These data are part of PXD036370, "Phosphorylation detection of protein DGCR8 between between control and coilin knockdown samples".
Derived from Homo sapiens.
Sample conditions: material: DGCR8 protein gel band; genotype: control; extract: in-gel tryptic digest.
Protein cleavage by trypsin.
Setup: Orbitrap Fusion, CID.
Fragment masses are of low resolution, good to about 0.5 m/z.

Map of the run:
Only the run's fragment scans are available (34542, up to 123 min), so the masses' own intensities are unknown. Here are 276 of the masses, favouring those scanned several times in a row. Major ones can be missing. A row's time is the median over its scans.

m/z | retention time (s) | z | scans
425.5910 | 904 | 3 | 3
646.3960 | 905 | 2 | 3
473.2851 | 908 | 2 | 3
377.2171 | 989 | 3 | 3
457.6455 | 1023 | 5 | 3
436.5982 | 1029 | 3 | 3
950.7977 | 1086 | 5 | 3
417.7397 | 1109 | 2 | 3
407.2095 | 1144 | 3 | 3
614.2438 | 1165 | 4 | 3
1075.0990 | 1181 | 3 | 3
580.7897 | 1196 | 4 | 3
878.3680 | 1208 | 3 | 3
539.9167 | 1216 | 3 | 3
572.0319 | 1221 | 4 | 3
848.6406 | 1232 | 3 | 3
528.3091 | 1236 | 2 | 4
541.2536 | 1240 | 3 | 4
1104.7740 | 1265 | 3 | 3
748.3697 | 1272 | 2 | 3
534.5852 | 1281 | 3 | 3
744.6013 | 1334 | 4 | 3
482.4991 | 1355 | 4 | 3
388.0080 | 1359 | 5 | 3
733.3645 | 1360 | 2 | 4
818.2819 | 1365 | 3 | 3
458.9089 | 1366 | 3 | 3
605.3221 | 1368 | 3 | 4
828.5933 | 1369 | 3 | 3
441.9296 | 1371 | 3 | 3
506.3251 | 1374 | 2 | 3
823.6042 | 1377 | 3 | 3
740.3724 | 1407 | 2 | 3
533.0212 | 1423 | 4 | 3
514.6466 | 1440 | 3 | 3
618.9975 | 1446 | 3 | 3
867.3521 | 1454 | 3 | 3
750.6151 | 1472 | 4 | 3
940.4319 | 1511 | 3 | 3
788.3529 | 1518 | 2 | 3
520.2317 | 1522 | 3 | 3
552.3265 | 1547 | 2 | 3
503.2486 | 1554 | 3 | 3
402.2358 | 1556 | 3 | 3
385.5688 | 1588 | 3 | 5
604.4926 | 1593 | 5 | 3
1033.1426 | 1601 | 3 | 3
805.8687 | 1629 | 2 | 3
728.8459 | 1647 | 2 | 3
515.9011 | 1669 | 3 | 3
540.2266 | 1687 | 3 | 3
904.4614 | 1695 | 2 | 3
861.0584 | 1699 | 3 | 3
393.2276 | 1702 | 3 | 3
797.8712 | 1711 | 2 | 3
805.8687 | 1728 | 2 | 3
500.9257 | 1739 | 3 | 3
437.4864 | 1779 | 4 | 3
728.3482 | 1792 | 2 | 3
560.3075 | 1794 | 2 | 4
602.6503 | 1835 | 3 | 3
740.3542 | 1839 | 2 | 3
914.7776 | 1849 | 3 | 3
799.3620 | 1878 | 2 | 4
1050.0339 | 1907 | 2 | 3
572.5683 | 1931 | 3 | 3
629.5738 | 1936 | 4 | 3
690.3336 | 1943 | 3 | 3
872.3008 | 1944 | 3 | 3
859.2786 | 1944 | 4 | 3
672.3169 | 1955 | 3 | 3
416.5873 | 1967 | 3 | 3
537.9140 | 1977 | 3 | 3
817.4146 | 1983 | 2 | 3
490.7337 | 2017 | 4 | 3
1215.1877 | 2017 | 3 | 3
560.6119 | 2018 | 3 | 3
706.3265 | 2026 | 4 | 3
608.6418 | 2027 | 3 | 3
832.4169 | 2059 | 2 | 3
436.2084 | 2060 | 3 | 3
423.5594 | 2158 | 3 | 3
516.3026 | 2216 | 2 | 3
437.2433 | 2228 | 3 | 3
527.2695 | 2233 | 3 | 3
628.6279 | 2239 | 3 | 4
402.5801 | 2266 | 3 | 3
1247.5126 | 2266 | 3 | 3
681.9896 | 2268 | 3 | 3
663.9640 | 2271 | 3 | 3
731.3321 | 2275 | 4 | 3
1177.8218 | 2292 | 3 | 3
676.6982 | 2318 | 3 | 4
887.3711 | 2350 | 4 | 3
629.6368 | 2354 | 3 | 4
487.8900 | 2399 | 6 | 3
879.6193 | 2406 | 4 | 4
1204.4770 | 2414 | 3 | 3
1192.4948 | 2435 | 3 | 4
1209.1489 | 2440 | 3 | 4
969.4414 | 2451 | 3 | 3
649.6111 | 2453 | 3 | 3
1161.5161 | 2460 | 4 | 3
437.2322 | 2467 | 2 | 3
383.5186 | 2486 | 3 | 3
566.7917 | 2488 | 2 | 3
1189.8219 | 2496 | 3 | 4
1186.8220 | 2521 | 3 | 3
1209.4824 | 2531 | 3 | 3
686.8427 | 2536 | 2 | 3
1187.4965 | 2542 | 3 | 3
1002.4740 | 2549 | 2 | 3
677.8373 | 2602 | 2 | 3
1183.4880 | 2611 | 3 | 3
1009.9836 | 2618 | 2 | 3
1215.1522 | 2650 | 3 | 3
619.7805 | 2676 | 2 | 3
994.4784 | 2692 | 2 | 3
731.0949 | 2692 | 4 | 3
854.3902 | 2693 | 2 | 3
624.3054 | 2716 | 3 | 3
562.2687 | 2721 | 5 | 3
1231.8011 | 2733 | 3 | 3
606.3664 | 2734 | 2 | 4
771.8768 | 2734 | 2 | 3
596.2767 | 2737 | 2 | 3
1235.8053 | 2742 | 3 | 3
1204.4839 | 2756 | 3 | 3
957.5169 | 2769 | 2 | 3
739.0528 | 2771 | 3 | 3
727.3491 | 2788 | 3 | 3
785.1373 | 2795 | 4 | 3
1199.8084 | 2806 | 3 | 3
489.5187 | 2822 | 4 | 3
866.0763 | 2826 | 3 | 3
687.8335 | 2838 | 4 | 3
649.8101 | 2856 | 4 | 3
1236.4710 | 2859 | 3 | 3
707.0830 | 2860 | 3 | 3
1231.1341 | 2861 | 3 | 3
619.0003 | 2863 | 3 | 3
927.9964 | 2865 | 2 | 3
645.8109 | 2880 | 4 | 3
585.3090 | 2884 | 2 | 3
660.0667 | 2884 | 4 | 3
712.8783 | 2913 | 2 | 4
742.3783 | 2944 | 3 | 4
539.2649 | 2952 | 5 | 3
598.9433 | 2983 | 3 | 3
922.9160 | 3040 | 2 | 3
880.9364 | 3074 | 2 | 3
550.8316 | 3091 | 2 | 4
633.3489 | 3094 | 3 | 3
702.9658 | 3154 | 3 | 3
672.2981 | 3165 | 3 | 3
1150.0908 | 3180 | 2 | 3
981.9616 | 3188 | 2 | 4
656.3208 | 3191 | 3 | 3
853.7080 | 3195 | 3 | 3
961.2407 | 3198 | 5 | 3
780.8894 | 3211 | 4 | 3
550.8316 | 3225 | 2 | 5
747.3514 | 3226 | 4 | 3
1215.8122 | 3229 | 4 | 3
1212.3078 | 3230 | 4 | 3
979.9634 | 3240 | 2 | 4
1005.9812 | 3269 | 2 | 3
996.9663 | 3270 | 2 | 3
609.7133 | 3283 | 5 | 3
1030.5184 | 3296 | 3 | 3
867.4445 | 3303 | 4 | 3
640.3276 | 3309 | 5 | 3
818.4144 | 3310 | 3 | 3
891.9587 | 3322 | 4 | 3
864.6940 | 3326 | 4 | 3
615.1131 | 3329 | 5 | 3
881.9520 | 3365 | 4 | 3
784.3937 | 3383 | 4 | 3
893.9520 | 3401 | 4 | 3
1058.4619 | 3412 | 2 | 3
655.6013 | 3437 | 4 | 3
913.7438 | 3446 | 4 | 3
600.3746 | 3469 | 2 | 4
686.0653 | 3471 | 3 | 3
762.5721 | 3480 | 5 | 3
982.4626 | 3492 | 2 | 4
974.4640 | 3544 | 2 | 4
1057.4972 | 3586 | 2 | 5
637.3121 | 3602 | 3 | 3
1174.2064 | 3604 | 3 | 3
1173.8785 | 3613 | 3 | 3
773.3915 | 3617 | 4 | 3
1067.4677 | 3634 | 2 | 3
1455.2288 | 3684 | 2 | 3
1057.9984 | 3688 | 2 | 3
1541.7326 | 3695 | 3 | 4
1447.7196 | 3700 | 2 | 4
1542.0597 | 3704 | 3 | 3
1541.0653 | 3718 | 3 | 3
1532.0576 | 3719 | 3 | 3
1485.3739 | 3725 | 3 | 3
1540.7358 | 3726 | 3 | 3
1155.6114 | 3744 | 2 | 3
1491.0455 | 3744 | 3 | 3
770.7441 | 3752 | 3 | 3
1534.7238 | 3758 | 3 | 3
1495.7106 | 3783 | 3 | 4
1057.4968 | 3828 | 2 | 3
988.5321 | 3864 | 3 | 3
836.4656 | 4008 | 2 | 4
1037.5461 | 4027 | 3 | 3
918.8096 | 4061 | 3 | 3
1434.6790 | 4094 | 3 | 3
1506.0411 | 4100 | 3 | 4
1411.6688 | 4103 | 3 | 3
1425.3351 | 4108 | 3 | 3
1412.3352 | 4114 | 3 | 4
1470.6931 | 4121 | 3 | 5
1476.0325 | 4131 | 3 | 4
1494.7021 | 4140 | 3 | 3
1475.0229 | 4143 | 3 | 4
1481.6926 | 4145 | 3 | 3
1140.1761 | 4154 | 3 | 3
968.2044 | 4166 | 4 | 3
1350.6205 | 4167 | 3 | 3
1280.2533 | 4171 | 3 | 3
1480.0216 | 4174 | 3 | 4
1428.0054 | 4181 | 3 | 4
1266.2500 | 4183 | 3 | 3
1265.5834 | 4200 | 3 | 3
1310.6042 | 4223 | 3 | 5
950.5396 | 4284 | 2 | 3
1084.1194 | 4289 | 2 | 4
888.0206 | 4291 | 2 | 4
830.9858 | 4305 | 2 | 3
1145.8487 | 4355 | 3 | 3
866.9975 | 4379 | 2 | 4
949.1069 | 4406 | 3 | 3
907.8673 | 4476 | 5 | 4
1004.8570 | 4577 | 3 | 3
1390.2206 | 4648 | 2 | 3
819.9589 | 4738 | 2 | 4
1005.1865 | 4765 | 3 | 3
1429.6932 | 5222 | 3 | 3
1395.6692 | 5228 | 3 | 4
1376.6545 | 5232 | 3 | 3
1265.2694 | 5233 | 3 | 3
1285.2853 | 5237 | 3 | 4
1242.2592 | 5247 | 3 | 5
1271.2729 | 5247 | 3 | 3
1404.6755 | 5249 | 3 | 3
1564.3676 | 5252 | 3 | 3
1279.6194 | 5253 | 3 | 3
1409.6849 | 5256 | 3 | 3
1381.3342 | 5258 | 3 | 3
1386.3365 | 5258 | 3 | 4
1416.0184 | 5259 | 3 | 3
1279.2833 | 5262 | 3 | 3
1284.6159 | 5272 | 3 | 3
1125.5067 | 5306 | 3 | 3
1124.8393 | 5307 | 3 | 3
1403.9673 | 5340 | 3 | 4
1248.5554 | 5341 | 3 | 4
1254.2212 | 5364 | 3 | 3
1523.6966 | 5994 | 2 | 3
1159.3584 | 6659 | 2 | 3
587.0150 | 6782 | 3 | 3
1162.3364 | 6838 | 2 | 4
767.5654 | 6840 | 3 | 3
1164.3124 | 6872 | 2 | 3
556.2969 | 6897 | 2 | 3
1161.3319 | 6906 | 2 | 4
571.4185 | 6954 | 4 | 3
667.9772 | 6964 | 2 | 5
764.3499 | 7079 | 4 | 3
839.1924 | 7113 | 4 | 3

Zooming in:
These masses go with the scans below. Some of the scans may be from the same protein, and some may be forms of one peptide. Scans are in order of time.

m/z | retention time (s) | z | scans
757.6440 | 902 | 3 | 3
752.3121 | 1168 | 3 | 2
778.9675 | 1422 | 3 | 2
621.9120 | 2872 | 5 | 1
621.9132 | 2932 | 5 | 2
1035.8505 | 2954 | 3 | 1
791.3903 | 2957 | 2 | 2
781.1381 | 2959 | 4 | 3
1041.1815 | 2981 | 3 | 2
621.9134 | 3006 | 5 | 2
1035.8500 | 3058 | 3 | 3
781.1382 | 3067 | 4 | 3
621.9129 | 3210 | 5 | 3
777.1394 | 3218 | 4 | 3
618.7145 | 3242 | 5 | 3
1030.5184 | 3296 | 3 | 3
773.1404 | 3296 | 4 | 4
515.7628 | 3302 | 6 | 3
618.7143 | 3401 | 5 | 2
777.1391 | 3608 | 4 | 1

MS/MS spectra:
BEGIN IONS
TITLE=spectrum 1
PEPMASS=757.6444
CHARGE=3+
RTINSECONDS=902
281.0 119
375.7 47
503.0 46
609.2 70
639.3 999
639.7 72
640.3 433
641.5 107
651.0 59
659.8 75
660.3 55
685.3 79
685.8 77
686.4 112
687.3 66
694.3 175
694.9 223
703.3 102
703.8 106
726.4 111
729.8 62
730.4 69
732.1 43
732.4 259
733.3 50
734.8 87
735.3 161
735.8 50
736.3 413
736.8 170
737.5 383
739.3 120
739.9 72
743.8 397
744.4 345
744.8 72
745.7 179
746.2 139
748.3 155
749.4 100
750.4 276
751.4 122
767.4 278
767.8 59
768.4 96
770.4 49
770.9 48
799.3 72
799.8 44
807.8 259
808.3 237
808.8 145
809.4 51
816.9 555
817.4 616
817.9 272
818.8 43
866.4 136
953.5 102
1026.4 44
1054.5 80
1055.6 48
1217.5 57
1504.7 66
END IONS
Top candidate: YGGDSDHPSDGETSVQPM[Oxidation]M[Oxidation]TK
Probability correct: 0.90
Next best: none in contention
Fragment ions: y5 639.3 | y6 767.4 | y7 866.4 | y8 953.5 | y14++ 770.4 | b7 732.4 | b12 1217.5 | b12++ 609.2 | b15 1504.7 | b16++ 816.9 | y6-NH3 750.4 | b13-H2O++ 651.0 | b14-H2O++ 694.3 | b15-H2O++ 743.8 | b16-H2O++ 807.8 | b14++ or y20+++ 703.3 | b7 M+1 733.3 | y6-NH3 M+1 751.4

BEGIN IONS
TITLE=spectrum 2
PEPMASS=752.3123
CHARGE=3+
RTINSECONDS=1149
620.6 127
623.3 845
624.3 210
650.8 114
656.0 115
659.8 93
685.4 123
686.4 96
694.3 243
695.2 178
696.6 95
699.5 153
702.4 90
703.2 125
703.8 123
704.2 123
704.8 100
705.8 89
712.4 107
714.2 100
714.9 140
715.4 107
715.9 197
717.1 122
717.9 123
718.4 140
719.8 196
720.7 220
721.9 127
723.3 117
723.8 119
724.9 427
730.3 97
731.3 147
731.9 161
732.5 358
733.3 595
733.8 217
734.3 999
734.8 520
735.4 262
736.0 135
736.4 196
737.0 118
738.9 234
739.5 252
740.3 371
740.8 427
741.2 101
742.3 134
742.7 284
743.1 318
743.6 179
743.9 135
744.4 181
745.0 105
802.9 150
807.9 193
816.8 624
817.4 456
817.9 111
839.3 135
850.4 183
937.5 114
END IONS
Top candidate: YGGDSDHPSDGETSVQPM[Oxidation]MTK
Probability correct: 0.45
Next best: YGGDSDHPSDGETSVQPMM[Oxidation]TK - 0.45
The doubt is over which residue is modified.
Fragment ions for the leading candidate: y5 623.3 | y7 850.4 | y8 937.5 | b7 732.5 | b16++ 816.8 | y5 M+1 624.3

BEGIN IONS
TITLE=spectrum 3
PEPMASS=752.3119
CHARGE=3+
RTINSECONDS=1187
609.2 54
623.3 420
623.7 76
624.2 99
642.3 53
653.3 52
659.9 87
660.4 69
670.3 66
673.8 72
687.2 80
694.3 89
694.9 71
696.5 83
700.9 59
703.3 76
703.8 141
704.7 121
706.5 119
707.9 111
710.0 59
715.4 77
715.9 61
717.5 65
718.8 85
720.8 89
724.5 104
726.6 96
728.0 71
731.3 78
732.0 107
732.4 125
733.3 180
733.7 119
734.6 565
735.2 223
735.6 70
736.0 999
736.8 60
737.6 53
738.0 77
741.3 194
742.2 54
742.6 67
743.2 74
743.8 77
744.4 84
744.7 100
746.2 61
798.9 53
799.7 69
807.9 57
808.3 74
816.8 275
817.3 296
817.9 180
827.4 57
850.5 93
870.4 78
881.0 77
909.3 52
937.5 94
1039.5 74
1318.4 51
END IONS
Top candidate: YGGDSDHPSDGETSVQPM[Oxidation]MTK
Probability correct: 0.45
Next best: YGGDSDHPSDGETSVQPMM[Oxidation]TK - 0.45
The doubt is over which residue is modified.
Fragment ions for the leading candidate: y5 623.3 | y7 850.5 | y8 937.5 | y12++ 670.3 | b7 732.4 | b13++ 659.9 | b14++ 703.3 | b16++ 817.3 | y6-H2O 733.3 | b14-H2O++ 694.3

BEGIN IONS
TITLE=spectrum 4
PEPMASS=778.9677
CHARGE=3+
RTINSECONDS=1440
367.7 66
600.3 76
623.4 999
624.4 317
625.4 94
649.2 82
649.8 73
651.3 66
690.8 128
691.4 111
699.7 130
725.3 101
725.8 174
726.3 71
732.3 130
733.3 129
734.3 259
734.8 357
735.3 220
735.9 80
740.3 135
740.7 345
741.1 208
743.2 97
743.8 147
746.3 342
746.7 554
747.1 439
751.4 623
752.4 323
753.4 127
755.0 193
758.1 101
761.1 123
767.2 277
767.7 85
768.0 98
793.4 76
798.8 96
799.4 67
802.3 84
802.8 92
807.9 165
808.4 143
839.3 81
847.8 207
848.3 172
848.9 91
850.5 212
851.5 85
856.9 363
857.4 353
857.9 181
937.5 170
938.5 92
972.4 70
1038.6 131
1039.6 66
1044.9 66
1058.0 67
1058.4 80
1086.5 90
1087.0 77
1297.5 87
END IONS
Top candidate: unidentified

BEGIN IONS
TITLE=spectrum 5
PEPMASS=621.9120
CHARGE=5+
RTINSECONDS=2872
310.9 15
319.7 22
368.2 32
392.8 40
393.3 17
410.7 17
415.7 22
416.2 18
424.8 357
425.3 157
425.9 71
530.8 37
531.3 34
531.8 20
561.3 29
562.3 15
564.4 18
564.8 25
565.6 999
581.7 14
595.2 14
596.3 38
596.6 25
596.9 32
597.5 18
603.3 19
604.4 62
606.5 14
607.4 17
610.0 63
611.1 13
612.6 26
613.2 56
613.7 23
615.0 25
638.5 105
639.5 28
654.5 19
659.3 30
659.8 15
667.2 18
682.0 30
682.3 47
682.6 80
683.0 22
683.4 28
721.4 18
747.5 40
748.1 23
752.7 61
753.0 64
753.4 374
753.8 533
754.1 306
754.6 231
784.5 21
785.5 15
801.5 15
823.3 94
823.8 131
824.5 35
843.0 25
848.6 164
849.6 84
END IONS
Top candidate: not identified

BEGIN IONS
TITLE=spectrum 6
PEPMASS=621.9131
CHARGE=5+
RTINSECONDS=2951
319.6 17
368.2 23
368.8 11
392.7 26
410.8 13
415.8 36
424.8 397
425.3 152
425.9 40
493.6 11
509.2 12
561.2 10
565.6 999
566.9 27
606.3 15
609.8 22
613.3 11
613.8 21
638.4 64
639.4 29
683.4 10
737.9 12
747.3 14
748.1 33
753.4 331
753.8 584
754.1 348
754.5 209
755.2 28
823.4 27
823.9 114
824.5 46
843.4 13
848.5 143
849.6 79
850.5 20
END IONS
Top candidate: no reliable match

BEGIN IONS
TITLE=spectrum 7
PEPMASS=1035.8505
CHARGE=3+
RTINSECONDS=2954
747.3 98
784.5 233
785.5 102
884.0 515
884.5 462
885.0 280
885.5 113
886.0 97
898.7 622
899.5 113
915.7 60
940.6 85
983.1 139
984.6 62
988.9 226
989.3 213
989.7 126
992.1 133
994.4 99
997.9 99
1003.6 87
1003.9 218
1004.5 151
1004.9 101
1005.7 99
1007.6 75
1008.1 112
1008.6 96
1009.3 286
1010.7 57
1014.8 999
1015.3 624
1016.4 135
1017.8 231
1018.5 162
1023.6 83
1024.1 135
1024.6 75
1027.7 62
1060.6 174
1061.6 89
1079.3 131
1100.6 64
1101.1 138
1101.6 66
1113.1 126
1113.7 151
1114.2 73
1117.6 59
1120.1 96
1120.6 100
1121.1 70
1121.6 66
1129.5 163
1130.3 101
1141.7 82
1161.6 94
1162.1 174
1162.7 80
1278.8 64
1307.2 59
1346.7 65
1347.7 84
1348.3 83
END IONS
Top candidate: not identified

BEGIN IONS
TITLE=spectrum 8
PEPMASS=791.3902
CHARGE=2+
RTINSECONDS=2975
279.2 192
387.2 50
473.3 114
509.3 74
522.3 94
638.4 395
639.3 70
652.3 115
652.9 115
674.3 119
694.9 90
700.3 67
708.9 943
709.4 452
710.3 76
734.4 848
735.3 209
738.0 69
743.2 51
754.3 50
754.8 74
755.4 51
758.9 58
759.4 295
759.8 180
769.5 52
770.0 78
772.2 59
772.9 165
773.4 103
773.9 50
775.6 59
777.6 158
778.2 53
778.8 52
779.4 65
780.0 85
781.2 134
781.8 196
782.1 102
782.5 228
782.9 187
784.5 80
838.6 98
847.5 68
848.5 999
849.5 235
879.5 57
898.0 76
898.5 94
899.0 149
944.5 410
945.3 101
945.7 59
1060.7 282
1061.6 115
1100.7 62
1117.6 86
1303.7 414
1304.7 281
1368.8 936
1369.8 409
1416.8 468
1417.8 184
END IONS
Top candidate: GRPPTEPLPDGWIM[Oxidation]
Probability correct: 0.99
Next best: none in contention
Fragment ions: y2 279.2 | y4 522.3 | y6 734.4 | y7 847.5 | y8 944.5 | y12 1368.8 | b5 509.3 | b6 638.4 | b8 848.5 | b9++ 473.3 | b10 1060.7 | b11 1117.6 | b12 1303.7 | b13 1416.8 | b13++ 708.9 | b11-NH3 1100.7 | p-H2O++ 782.5 | b6 M+1 639.3 | y6 M+1 735.3 | b8 M+1 849.5 | y8 M+1 945.3 | b10 M+1 1061.6 | b12 M+1 1304.7 | y12 M+1 1369.8 | b13 M+1 1417.8

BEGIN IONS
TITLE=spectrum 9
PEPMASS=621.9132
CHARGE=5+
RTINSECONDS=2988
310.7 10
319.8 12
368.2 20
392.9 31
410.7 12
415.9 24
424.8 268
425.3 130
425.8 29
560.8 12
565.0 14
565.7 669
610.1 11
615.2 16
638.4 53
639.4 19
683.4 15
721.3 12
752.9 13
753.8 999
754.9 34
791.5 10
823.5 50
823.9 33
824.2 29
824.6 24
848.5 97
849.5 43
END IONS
Top candidate: unidentified

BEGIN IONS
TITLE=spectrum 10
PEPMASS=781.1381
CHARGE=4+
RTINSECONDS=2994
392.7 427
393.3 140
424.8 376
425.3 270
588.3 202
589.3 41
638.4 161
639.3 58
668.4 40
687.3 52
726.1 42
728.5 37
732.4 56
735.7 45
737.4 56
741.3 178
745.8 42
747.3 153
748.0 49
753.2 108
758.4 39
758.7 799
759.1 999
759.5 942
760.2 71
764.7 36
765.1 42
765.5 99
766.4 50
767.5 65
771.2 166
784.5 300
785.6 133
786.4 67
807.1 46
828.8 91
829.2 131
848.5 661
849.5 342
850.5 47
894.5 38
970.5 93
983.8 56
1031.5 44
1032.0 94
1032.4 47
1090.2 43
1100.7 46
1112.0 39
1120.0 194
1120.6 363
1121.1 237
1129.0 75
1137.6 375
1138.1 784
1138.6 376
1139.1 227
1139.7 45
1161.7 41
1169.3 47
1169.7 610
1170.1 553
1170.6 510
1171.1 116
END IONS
Top candidate: GRPPTEPLPDGW[Dioxidation]IM[Oxidation]TFHNSGVPVYLHR
Probability correct: 0.70
Next best: GRPPTEPLPDGW[Dioxidation]IMTFH[Oxidation]NSGVPVYLHR - 0.10; something else - 0.20
The doubt is over which residue is modified.
Fragment ions for the leading candidate: y3 425.3 | y4 588.3 | y6 784.5 | y6++ 392.7 | y17++ 1031.5 | y19++ 1137.6 | y19+++ 759.1 | y25+++ 970.5 | b6 638.4 | b8 848.5 | b8++ 424.8 | b12++ 668.4 | b20++ 1120.0 | b20+++ 747.3 | b21++ 1169.7 | y6-NH3 767.5 | b11-NH3 1100.7 | y4 M+1 589.3 | b6 M+1 639.3 | y6 M+1 785.6 | b8 M+1 849.5

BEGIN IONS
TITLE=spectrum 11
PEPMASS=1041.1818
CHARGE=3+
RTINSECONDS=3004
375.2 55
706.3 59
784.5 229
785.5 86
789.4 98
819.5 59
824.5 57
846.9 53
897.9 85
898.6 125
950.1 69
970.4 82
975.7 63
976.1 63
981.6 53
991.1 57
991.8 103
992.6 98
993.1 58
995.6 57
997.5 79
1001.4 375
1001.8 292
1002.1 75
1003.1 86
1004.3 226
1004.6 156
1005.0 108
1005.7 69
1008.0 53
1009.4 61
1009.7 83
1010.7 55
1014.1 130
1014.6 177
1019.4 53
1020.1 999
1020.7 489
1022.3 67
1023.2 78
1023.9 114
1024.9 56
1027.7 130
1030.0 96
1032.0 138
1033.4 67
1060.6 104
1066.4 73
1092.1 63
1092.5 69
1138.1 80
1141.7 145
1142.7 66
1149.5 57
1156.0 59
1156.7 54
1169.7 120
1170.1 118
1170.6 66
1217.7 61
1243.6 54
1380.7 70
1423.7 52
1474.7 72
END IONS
Top candidate: GRPPTEPLPDGW[Dioxidation]IM[Oxidation]TFHNSGVPVYLHR
Probability correct: 0.30
Next best: GRPPTEPLPDGW[Dioxidation]IMTFH[Oxidation]NSGVPVYLHR - 0.05; something else - 0.65
The doubt is over which residue is modified.
Fragment ions for the leading candidate: y6 784.5 | y9 1027.7 | y10 1141.7 | y16++ 1003.1 | y17++ 1032.0 | y25+++ 970.4 | b10 1060.6 | b17++ 991.1 | b21++ 1169.7 | y9-H2O 1009.7 | b14-H2O++ 789.4 | y6 M+1 785.5 | y10 M+1 1142.7

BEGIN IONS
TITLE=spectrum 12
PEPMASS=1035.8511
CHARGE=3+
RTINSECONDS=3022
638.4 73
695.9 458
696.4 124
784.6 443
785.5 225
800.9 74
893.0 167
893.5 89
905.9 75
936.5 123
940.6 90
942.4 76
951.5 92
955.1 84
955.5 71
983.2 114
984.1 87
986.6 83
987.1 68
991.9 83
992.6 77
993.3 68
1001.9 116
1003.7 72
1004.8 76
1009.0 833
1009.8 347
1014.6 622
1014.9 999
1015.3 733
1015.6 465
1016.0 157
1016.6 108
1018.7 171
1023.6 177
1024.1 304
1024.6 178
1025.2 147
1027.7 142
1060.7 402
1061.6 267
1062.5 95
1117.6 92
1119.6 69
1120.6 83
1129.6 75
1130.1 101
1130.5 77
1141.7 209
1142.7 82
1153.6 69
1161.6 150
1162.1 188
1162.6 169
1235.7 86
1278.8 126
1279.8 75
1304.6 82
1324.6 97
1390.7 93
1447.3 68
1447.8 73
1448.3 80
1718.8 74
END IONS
Top candidate: no reliable match

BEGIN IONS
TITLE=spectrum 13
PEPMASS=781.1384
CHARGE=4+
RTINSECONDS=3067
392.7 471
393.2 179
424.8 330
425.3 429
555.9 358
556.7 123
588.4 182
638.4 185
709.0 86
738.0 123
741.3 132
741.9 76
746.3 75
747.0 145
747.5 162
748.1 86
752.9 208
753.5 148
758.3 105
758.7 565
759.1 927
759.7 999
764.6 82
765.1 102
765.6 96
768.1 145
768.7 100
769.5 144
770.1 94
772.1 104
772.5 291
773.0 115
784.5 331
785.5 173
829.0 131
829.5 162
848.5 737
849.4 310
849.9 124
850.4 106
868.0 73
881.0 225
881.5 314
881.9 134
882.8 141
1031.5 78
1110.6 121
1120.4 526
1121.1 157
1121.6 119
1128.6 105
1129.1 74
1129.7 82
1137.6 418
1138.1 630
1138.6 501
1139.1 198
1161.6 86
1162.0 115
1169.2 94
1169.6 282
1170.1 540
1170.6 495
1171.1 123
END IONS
Top candidate: GRPPTEPLPDGW[Dioxidation]IM[Oxidation]TFHNSGVPVYLHR
Probability correct: 0.25
Next best: GRPPTEPLPDGW[Dioxidation]IMTFH[Oxidation]NSGVPVYLHR - 0.05; something else - 0.70
The doubt is over which residue is modified.
Fragment ions for the leading candidate: y3 425.3 | y4 588.4 | y6 784.5 | y17++ 1031.5 | y19++ 1137.6 | y19+++ 759.1 | b6 638.4 | b8 848.5 | b8++ 424.8 | b20++ 1120.4 | b21++ 1169.6 | y6 M+1 785.5 | b8 M+1 849.4

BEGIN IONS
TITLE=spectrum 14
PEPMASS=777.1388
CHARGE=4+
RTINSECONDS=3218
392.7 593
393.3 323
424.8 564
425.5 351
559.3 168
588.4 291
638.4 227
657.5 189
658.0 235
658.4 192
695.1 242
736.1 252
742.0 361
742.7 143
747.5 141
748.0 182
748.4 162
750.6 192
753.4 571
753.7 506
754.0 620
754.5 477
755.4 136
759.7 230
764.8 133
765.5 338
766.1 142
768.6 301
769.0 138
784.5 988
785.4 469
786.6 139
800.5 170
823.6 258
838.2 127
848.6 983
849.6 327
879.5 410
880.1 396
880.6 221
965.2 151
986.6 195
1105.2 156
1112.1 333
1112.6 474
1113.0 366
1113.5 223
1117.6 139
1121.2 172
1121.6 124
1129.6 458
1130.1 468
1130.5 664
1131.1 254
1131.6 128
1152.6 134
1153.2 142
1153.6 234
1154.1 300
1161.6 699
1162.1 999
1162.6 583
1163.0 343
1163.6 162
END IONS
Top candidate: GRPPTEPLPDGWIM[Oxidation]TFH[Oxidation]NSGVPVYLHR
Probability correct: 0.15
Next best: GRPPTEPLPDGW[Oxidation]IM[Oxidation]TFHNSGVPVYLHR - 0.15; something else - 0.70
The doubt is over which residue is modified.
Fragment ions for the leading candidate: y3 425.5 | y4 588.4 | y6 784.5 | y19++ 1129.6 | y19+++ 753.7 | y25+++ 965.2 | b6 638.4 | b8 848.6 | b8++ 424.8 | b11 1117.6 | b11++ 559.3 | b20++ 1112.1 | b20+++ 742.0 | b21++ 1161.6 | b21-H2O++ 1152.6 | y6 M+1 785.4 | b8 M+1 849.6

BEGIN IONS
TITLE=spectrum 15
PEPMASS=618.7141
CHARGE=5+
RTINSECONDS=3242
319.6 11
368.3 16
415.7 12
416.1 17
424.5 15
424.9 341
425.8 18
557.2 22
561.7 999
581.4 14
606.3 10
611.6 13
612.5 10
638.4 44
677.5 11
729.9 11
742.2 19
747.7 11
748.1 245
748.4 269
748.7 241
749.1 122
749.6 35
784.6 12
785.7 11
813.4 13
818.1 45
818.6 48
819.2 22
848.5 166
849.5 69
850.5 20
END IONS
Top candidate: GRPPTEPLPDGWIM[Oxidation]TFHNSGVPVYLHR
Probability correct: 0.25
Next best: something else - 0.75
Fragment ions: y19+++ 748.4 | y21+++ 818.1 | b6 638.4 | b8 848.5 | b8++ 424.9 | b8 M+1 849.5

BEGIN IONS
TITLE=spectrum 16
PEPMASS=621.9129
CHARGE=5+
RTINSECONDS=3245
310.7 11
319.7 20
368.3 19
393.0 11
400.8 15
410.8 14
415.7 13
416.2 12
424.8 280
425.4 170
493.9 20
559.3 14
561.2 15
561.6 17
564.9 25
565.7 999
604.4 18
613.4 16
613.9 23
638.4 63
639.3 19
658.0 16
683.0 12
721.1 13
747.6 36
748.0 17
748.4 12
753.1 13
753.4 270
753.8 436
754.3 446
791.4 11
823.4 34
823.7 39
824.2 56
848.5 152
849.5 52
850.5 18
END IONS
Top candidate: not identified

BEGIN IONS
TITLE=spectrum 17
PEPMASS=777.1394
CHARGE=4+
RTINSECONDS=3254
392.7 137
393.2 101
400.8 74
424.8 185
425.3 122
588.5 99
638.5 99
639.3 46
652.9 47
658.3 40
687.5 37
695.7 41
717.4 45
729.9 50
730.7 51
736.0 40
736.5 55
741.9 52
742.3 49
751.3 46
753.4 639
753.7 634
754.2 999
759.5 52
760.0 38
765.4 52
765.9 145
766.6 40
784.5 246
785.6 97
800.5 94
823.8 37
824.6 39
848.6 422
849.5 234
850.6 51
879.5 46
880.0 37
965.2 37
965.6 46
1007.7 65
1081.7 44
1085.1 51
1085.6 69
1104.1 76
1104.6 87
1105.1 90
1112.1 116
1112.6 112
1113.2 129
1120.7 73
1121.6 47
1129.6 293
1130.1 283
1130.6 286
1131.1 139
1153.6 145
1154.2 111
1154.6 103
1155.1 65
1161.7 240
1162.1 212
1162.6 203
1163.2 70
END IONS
Top candidate: not identified

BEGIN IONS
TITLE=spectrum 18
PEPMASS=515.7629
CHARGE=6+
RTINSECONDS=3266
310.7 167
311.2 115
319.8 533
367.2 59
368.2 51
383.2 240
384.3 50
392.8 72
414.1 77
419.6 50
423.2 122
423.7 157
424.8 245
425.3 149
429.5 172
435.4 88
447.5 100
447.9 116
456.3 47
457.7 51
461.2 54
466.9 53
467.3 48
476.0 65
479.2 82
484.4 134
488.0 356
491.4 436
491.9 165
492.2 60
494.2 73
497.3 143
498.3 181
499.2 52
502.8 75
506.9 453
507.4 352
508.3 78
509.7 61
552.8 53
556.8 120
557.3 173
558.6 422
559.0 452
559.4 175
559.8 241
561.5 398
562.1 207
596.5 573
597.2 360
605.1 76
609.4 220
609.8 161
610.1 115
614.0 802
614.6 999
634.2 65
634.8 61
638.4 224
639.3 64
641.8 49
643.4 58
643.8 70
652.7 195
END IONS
Top candidate: GRPPTEPLPDGWIM[Oxidation]TFHNSGVPVYLHR
Probability correct: 0.90
Next best: none in contention
Fragment ions: y3 425.3 | y15+++ 596.5 | b3 311.2 | b6 638.4 | b6++ 319.8 | b8++ 424.8 | b6 M+1 639.3

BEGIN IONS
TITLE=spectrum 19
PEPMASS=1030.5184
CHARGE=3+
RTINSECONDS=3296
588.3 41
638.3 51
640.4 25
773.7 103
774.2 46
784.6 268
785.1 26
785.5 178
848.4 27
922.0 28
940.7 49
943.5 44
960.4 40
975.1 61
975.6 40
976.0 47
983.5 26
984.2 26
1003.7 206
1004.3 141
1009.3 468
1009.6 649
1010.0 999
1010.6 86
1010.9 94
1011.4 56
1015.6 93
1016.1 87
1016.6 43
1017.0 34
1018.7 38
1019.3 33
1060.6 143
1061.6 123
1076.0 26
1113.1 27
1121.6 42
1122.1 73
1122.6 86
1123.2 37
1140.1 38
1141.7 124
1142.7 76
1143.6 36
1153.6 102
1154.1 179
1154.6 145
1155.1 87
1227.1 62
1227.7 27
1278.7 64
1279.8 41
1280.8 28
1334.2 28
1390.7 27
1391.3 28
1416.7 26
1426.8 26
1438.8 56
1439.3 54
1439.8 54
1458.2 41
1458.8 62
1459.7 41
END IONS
Compared with scan 8, this peptide measures about 1507.77 Da heavier. Recurring here: that scan's b6, b10 and b13.
Top candidate: GRPPTEPLPDGWIM[Oxidation]TFHNSGVPVYLHR
Probability correct: 0.90
Next best: none in contention
Fragment ions: y4 588.3 | y6 784.6 | y8 940.7 | y10 1141.7 | y11 1278.7 | y17++ 1015.6 | y19++ 1121.6 | y25++ 1438.8 | b6 638.3 | b10 1060.6 | b13 1416.7 | b17++ 975.1 | b21++ 1153.6 | y9-H2O 1009.6 | b14-H2O++ 773.7 | b10 M+1 1061.6 | y10 M+1 1142.7 | y11 M+1 1279.8

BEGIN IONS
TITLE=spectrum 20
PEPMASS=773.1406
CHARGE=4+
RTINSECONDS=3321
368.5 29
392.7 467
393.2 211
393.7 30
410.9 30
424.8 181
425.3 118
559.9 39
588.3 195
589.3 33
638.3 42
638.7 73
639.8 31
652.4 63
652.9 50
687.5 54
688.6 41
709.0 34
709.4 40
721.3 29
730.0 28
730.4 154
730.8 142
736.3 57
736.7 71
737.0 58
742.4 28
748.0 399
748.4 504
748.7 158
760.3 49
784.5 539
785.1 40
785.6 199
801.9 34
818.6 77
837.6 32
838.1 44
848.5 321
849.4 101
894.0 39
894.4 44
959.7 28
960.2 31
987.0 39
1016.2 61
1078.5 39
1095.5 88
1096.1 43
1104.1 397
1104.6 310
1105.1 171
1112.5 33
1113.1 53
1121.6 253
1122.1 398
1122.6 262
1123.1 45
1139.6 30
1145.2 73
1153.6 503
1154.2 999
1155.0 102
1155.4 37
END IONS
Same neutral mass as scan 19, in a different charge state and at about the same time. Shared peaks include that scan's b6, b21++, y4, y6 and y19++.
Top candidate: GRPPTEPLPDGWIM[Oxidation]TFHNSGVPVYLHR
Probability correct: 0.99
Next best: none in contention
Fragment ions: y3 425.3 | y4 588.3 | y5 687.5 | y6 784.5 | y6++ 392.7 | y14++ 837.6 | y15++ 894.0 | y16++ 987.0 | y19++ 1121.6 | y19+++ 748.4 | b6 638.3 | b8 848.5 | b8++ 424.8 | b13++ 709.0 | b20++ 1104.1 | b21++ 1153.6 | y4 M+1 589.3 | b8 M+1 849.4

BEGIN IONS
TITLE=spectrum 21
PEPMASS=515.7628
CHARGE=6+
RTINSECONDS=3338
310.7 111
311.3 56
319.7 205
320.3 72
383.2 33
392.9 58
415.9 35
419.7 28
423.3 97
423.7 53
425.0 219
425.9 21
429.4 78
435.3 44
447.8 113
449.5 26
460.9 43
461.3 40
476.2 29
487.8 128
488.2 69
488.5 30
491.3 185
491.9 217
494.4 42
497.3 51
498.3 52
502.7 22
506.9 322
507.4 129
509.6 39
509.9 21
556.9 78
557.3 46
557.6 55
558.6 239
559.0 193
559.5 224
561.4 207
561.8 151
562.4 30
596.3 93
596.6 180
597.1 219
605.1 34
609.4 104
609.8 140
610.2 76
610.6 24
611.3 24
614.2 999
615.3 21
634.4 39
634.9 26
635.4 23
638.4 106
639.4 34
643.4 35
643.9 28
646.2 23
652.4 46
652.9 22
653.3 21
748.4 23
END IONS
The same precursor as scan 18. Recurring here: scan 18's b6++, y3 and y15+++.
Top candidate: GRPPTEPLPDGWIM[Oxidation]TFHNSGVPVYLHR
Probability correct: 0.90
Next best: none in contention
Fragment ions: y3 425.0 | y14+++ 558.6 | y15+++ 596.3 | b6++ 319.7 | y3 M+1 425.9

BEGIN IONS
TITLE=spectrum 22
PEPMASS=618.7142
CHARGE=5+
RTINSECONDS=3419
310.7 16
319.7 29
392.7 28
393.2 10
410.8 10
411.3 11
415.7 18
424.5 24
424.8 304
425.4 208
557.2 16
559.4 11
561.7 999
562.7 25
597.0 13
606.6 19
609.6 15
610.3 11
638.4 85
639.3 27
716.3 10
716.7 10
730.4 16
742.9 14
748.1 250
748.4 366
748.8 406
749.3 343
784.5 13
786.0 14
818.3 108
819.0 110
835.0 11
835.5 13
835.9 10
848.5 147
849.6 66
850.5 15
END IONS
Same neutral mass as scan 18, at another charge, but 3 min later. Shared peaks include scan 18's b6, b6++, b8++ and y3.
Top candidate: GRPPTEPLPDGWIM[Oxidation]TFHNSGVPVYLHR
Probability correct: 0.85
Next best: something else - 0.15
Fragment ions: y3 425.4 | y6++ 392.7 | y19+++ 748.4 | y21+++ 818.3 | b6 638.4 | b6++ 319.7 | b8 848.5 | b8++ 424.8 | b6 M+1 639.3 | b8 M+1 849.6

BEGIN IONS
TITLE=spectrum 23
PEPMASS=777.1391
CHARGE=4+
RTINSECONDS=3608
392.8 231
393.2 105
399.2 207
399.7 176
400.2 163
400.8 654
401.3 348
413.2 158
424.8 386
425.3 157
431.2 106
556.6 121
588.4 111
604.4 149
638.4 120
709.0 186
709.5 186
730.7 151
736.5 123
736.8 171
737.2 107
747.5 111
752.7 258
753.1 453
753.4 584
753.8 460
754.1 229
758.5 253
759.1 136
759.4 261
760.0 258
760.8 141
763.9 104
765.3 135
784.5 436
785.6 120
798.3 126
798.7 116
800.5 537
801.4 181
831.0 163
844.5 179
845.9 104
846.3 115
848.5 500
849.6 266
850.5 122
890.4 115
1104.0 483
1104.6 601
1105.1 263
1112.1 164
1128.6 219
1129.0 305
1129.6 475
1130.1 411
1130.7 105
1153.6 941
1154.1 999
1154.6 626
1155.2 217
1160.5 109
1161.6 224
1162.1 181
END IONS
Top candidate: GRPPTEPLPDGWIM[Oxidation]TFHNSGVPVYLH[Oxidation]R
Probability correct: 0.10
Next best: GRPPTEPLPDGWIM[Oxidation]TFHNSGVP[Oxidation]VYLHR - 0.10; GRPPTEPLPDGWIM[Oxidation]TFH[Oxidation]NSGVPVYLHR - 0.05; GRPPTEPLPDGW[Oxidation]IM[Oxidation]TFHNSGVPVYLHR - 0.05; something else - 0.70
The doubt is over which residue is modified.
Fragment ions for the leading candidate: y4 604.4 | y6 800.5 | y6++ 400.8 | y14++ 845.9 | y19++ 1129.6 | y19+++ 753.4 | b6 638.4 | b8 848.5 | b8++ 424.8 | b13++ 709.0 | b20++ 1104.0 | b21++ 1153.6 | y6 M+1 801.4 | b8 M+1 849.6

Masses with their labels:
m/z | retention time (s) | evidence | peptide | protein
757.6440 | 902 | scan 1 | YGGDSDHPSDGETSVQPM[Oxidation]M[Oxidation]TK | DGCR8
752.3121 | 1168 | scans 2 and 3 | YGGDSDHPSDGETSVQPM[Oxidation]MTK (site uncertain) | DGCR8
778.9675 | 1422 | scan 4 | no label | -
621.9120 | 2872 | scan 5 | no label | -
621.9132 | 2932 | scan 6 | no label | -
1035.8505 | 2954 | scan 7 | no label | -
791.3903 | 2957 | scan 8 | GRPPTEPLPDGWIM[Oxidation] | DGCR8
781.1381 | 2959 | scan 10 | GRPPTEPLPDGW[Dioxidation]IM[Oxidation]TFHNSGVPVYLHR (uncertain) | DGCR8, if the peptide is right
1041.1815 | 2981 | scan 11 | GRPPTEPLPDGW[Dioxidation]IM[Oxidation]TFHNSGVPVYLHR (only a guess) | DGCR8, if the peptide is right
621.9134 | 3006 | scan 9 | no label | -
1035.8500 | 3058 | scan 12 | no label | -
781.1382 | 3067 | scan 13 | GRPPTEPLPDGW[Dioxidation]IM[Oxidation]TFHNSGVPVYLHR (only a guess) | DGCR8, if the peptide is right
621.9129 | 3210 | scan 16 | no label | -
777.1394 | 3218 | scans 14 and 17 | GRPPTEPLPDGWIM[Oxidation]TFH[Oxidation]NSGVPVYLHR (only a guess) | DGCR8, if the peptide is right
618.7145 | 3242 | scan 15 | GRPPTEPLPDGWIM[Oxidation]TFHNSGVPVYLHR (only a guess) | DGCR8, if the peptide is right
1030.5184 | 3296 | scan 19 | GRPPTEPLPDGWIM[Oxidation]TFHNSGVPVYLHR | DGCR8
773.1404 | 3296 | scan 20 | GRPPTEPLPDGWIM[Oxidation]TFHNSGVPVYLHR | DGCR8
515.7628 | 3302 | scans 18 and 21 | GRPPTEPLPDGWIM[Oxidation]TFHNSGVPVYLHR | DGCR8
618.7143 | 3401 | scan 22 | GRPPTEPLPDGWIM[Oxidation]TFHNSGVPVYLHR | DGCR8
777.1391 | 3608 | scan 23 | GRPPTEPLPDGWIM[Oxidation]TFHNSGVPVYLH[Oxidation]R (only a guess) | DGCR8, if the peptide is right

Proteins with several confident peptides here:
- Scans 1, 2, 3, 8, 18, 19, 20, 21 and 22: 3 peptides of Microprocessor complex subunit DGCR8 (DGCR8, Q8WYQ5). These scans cover residues 267-287 and 296-322 of its 773 residues. Scans 10, 11, 13, 14, 15 and 23 may belong here too.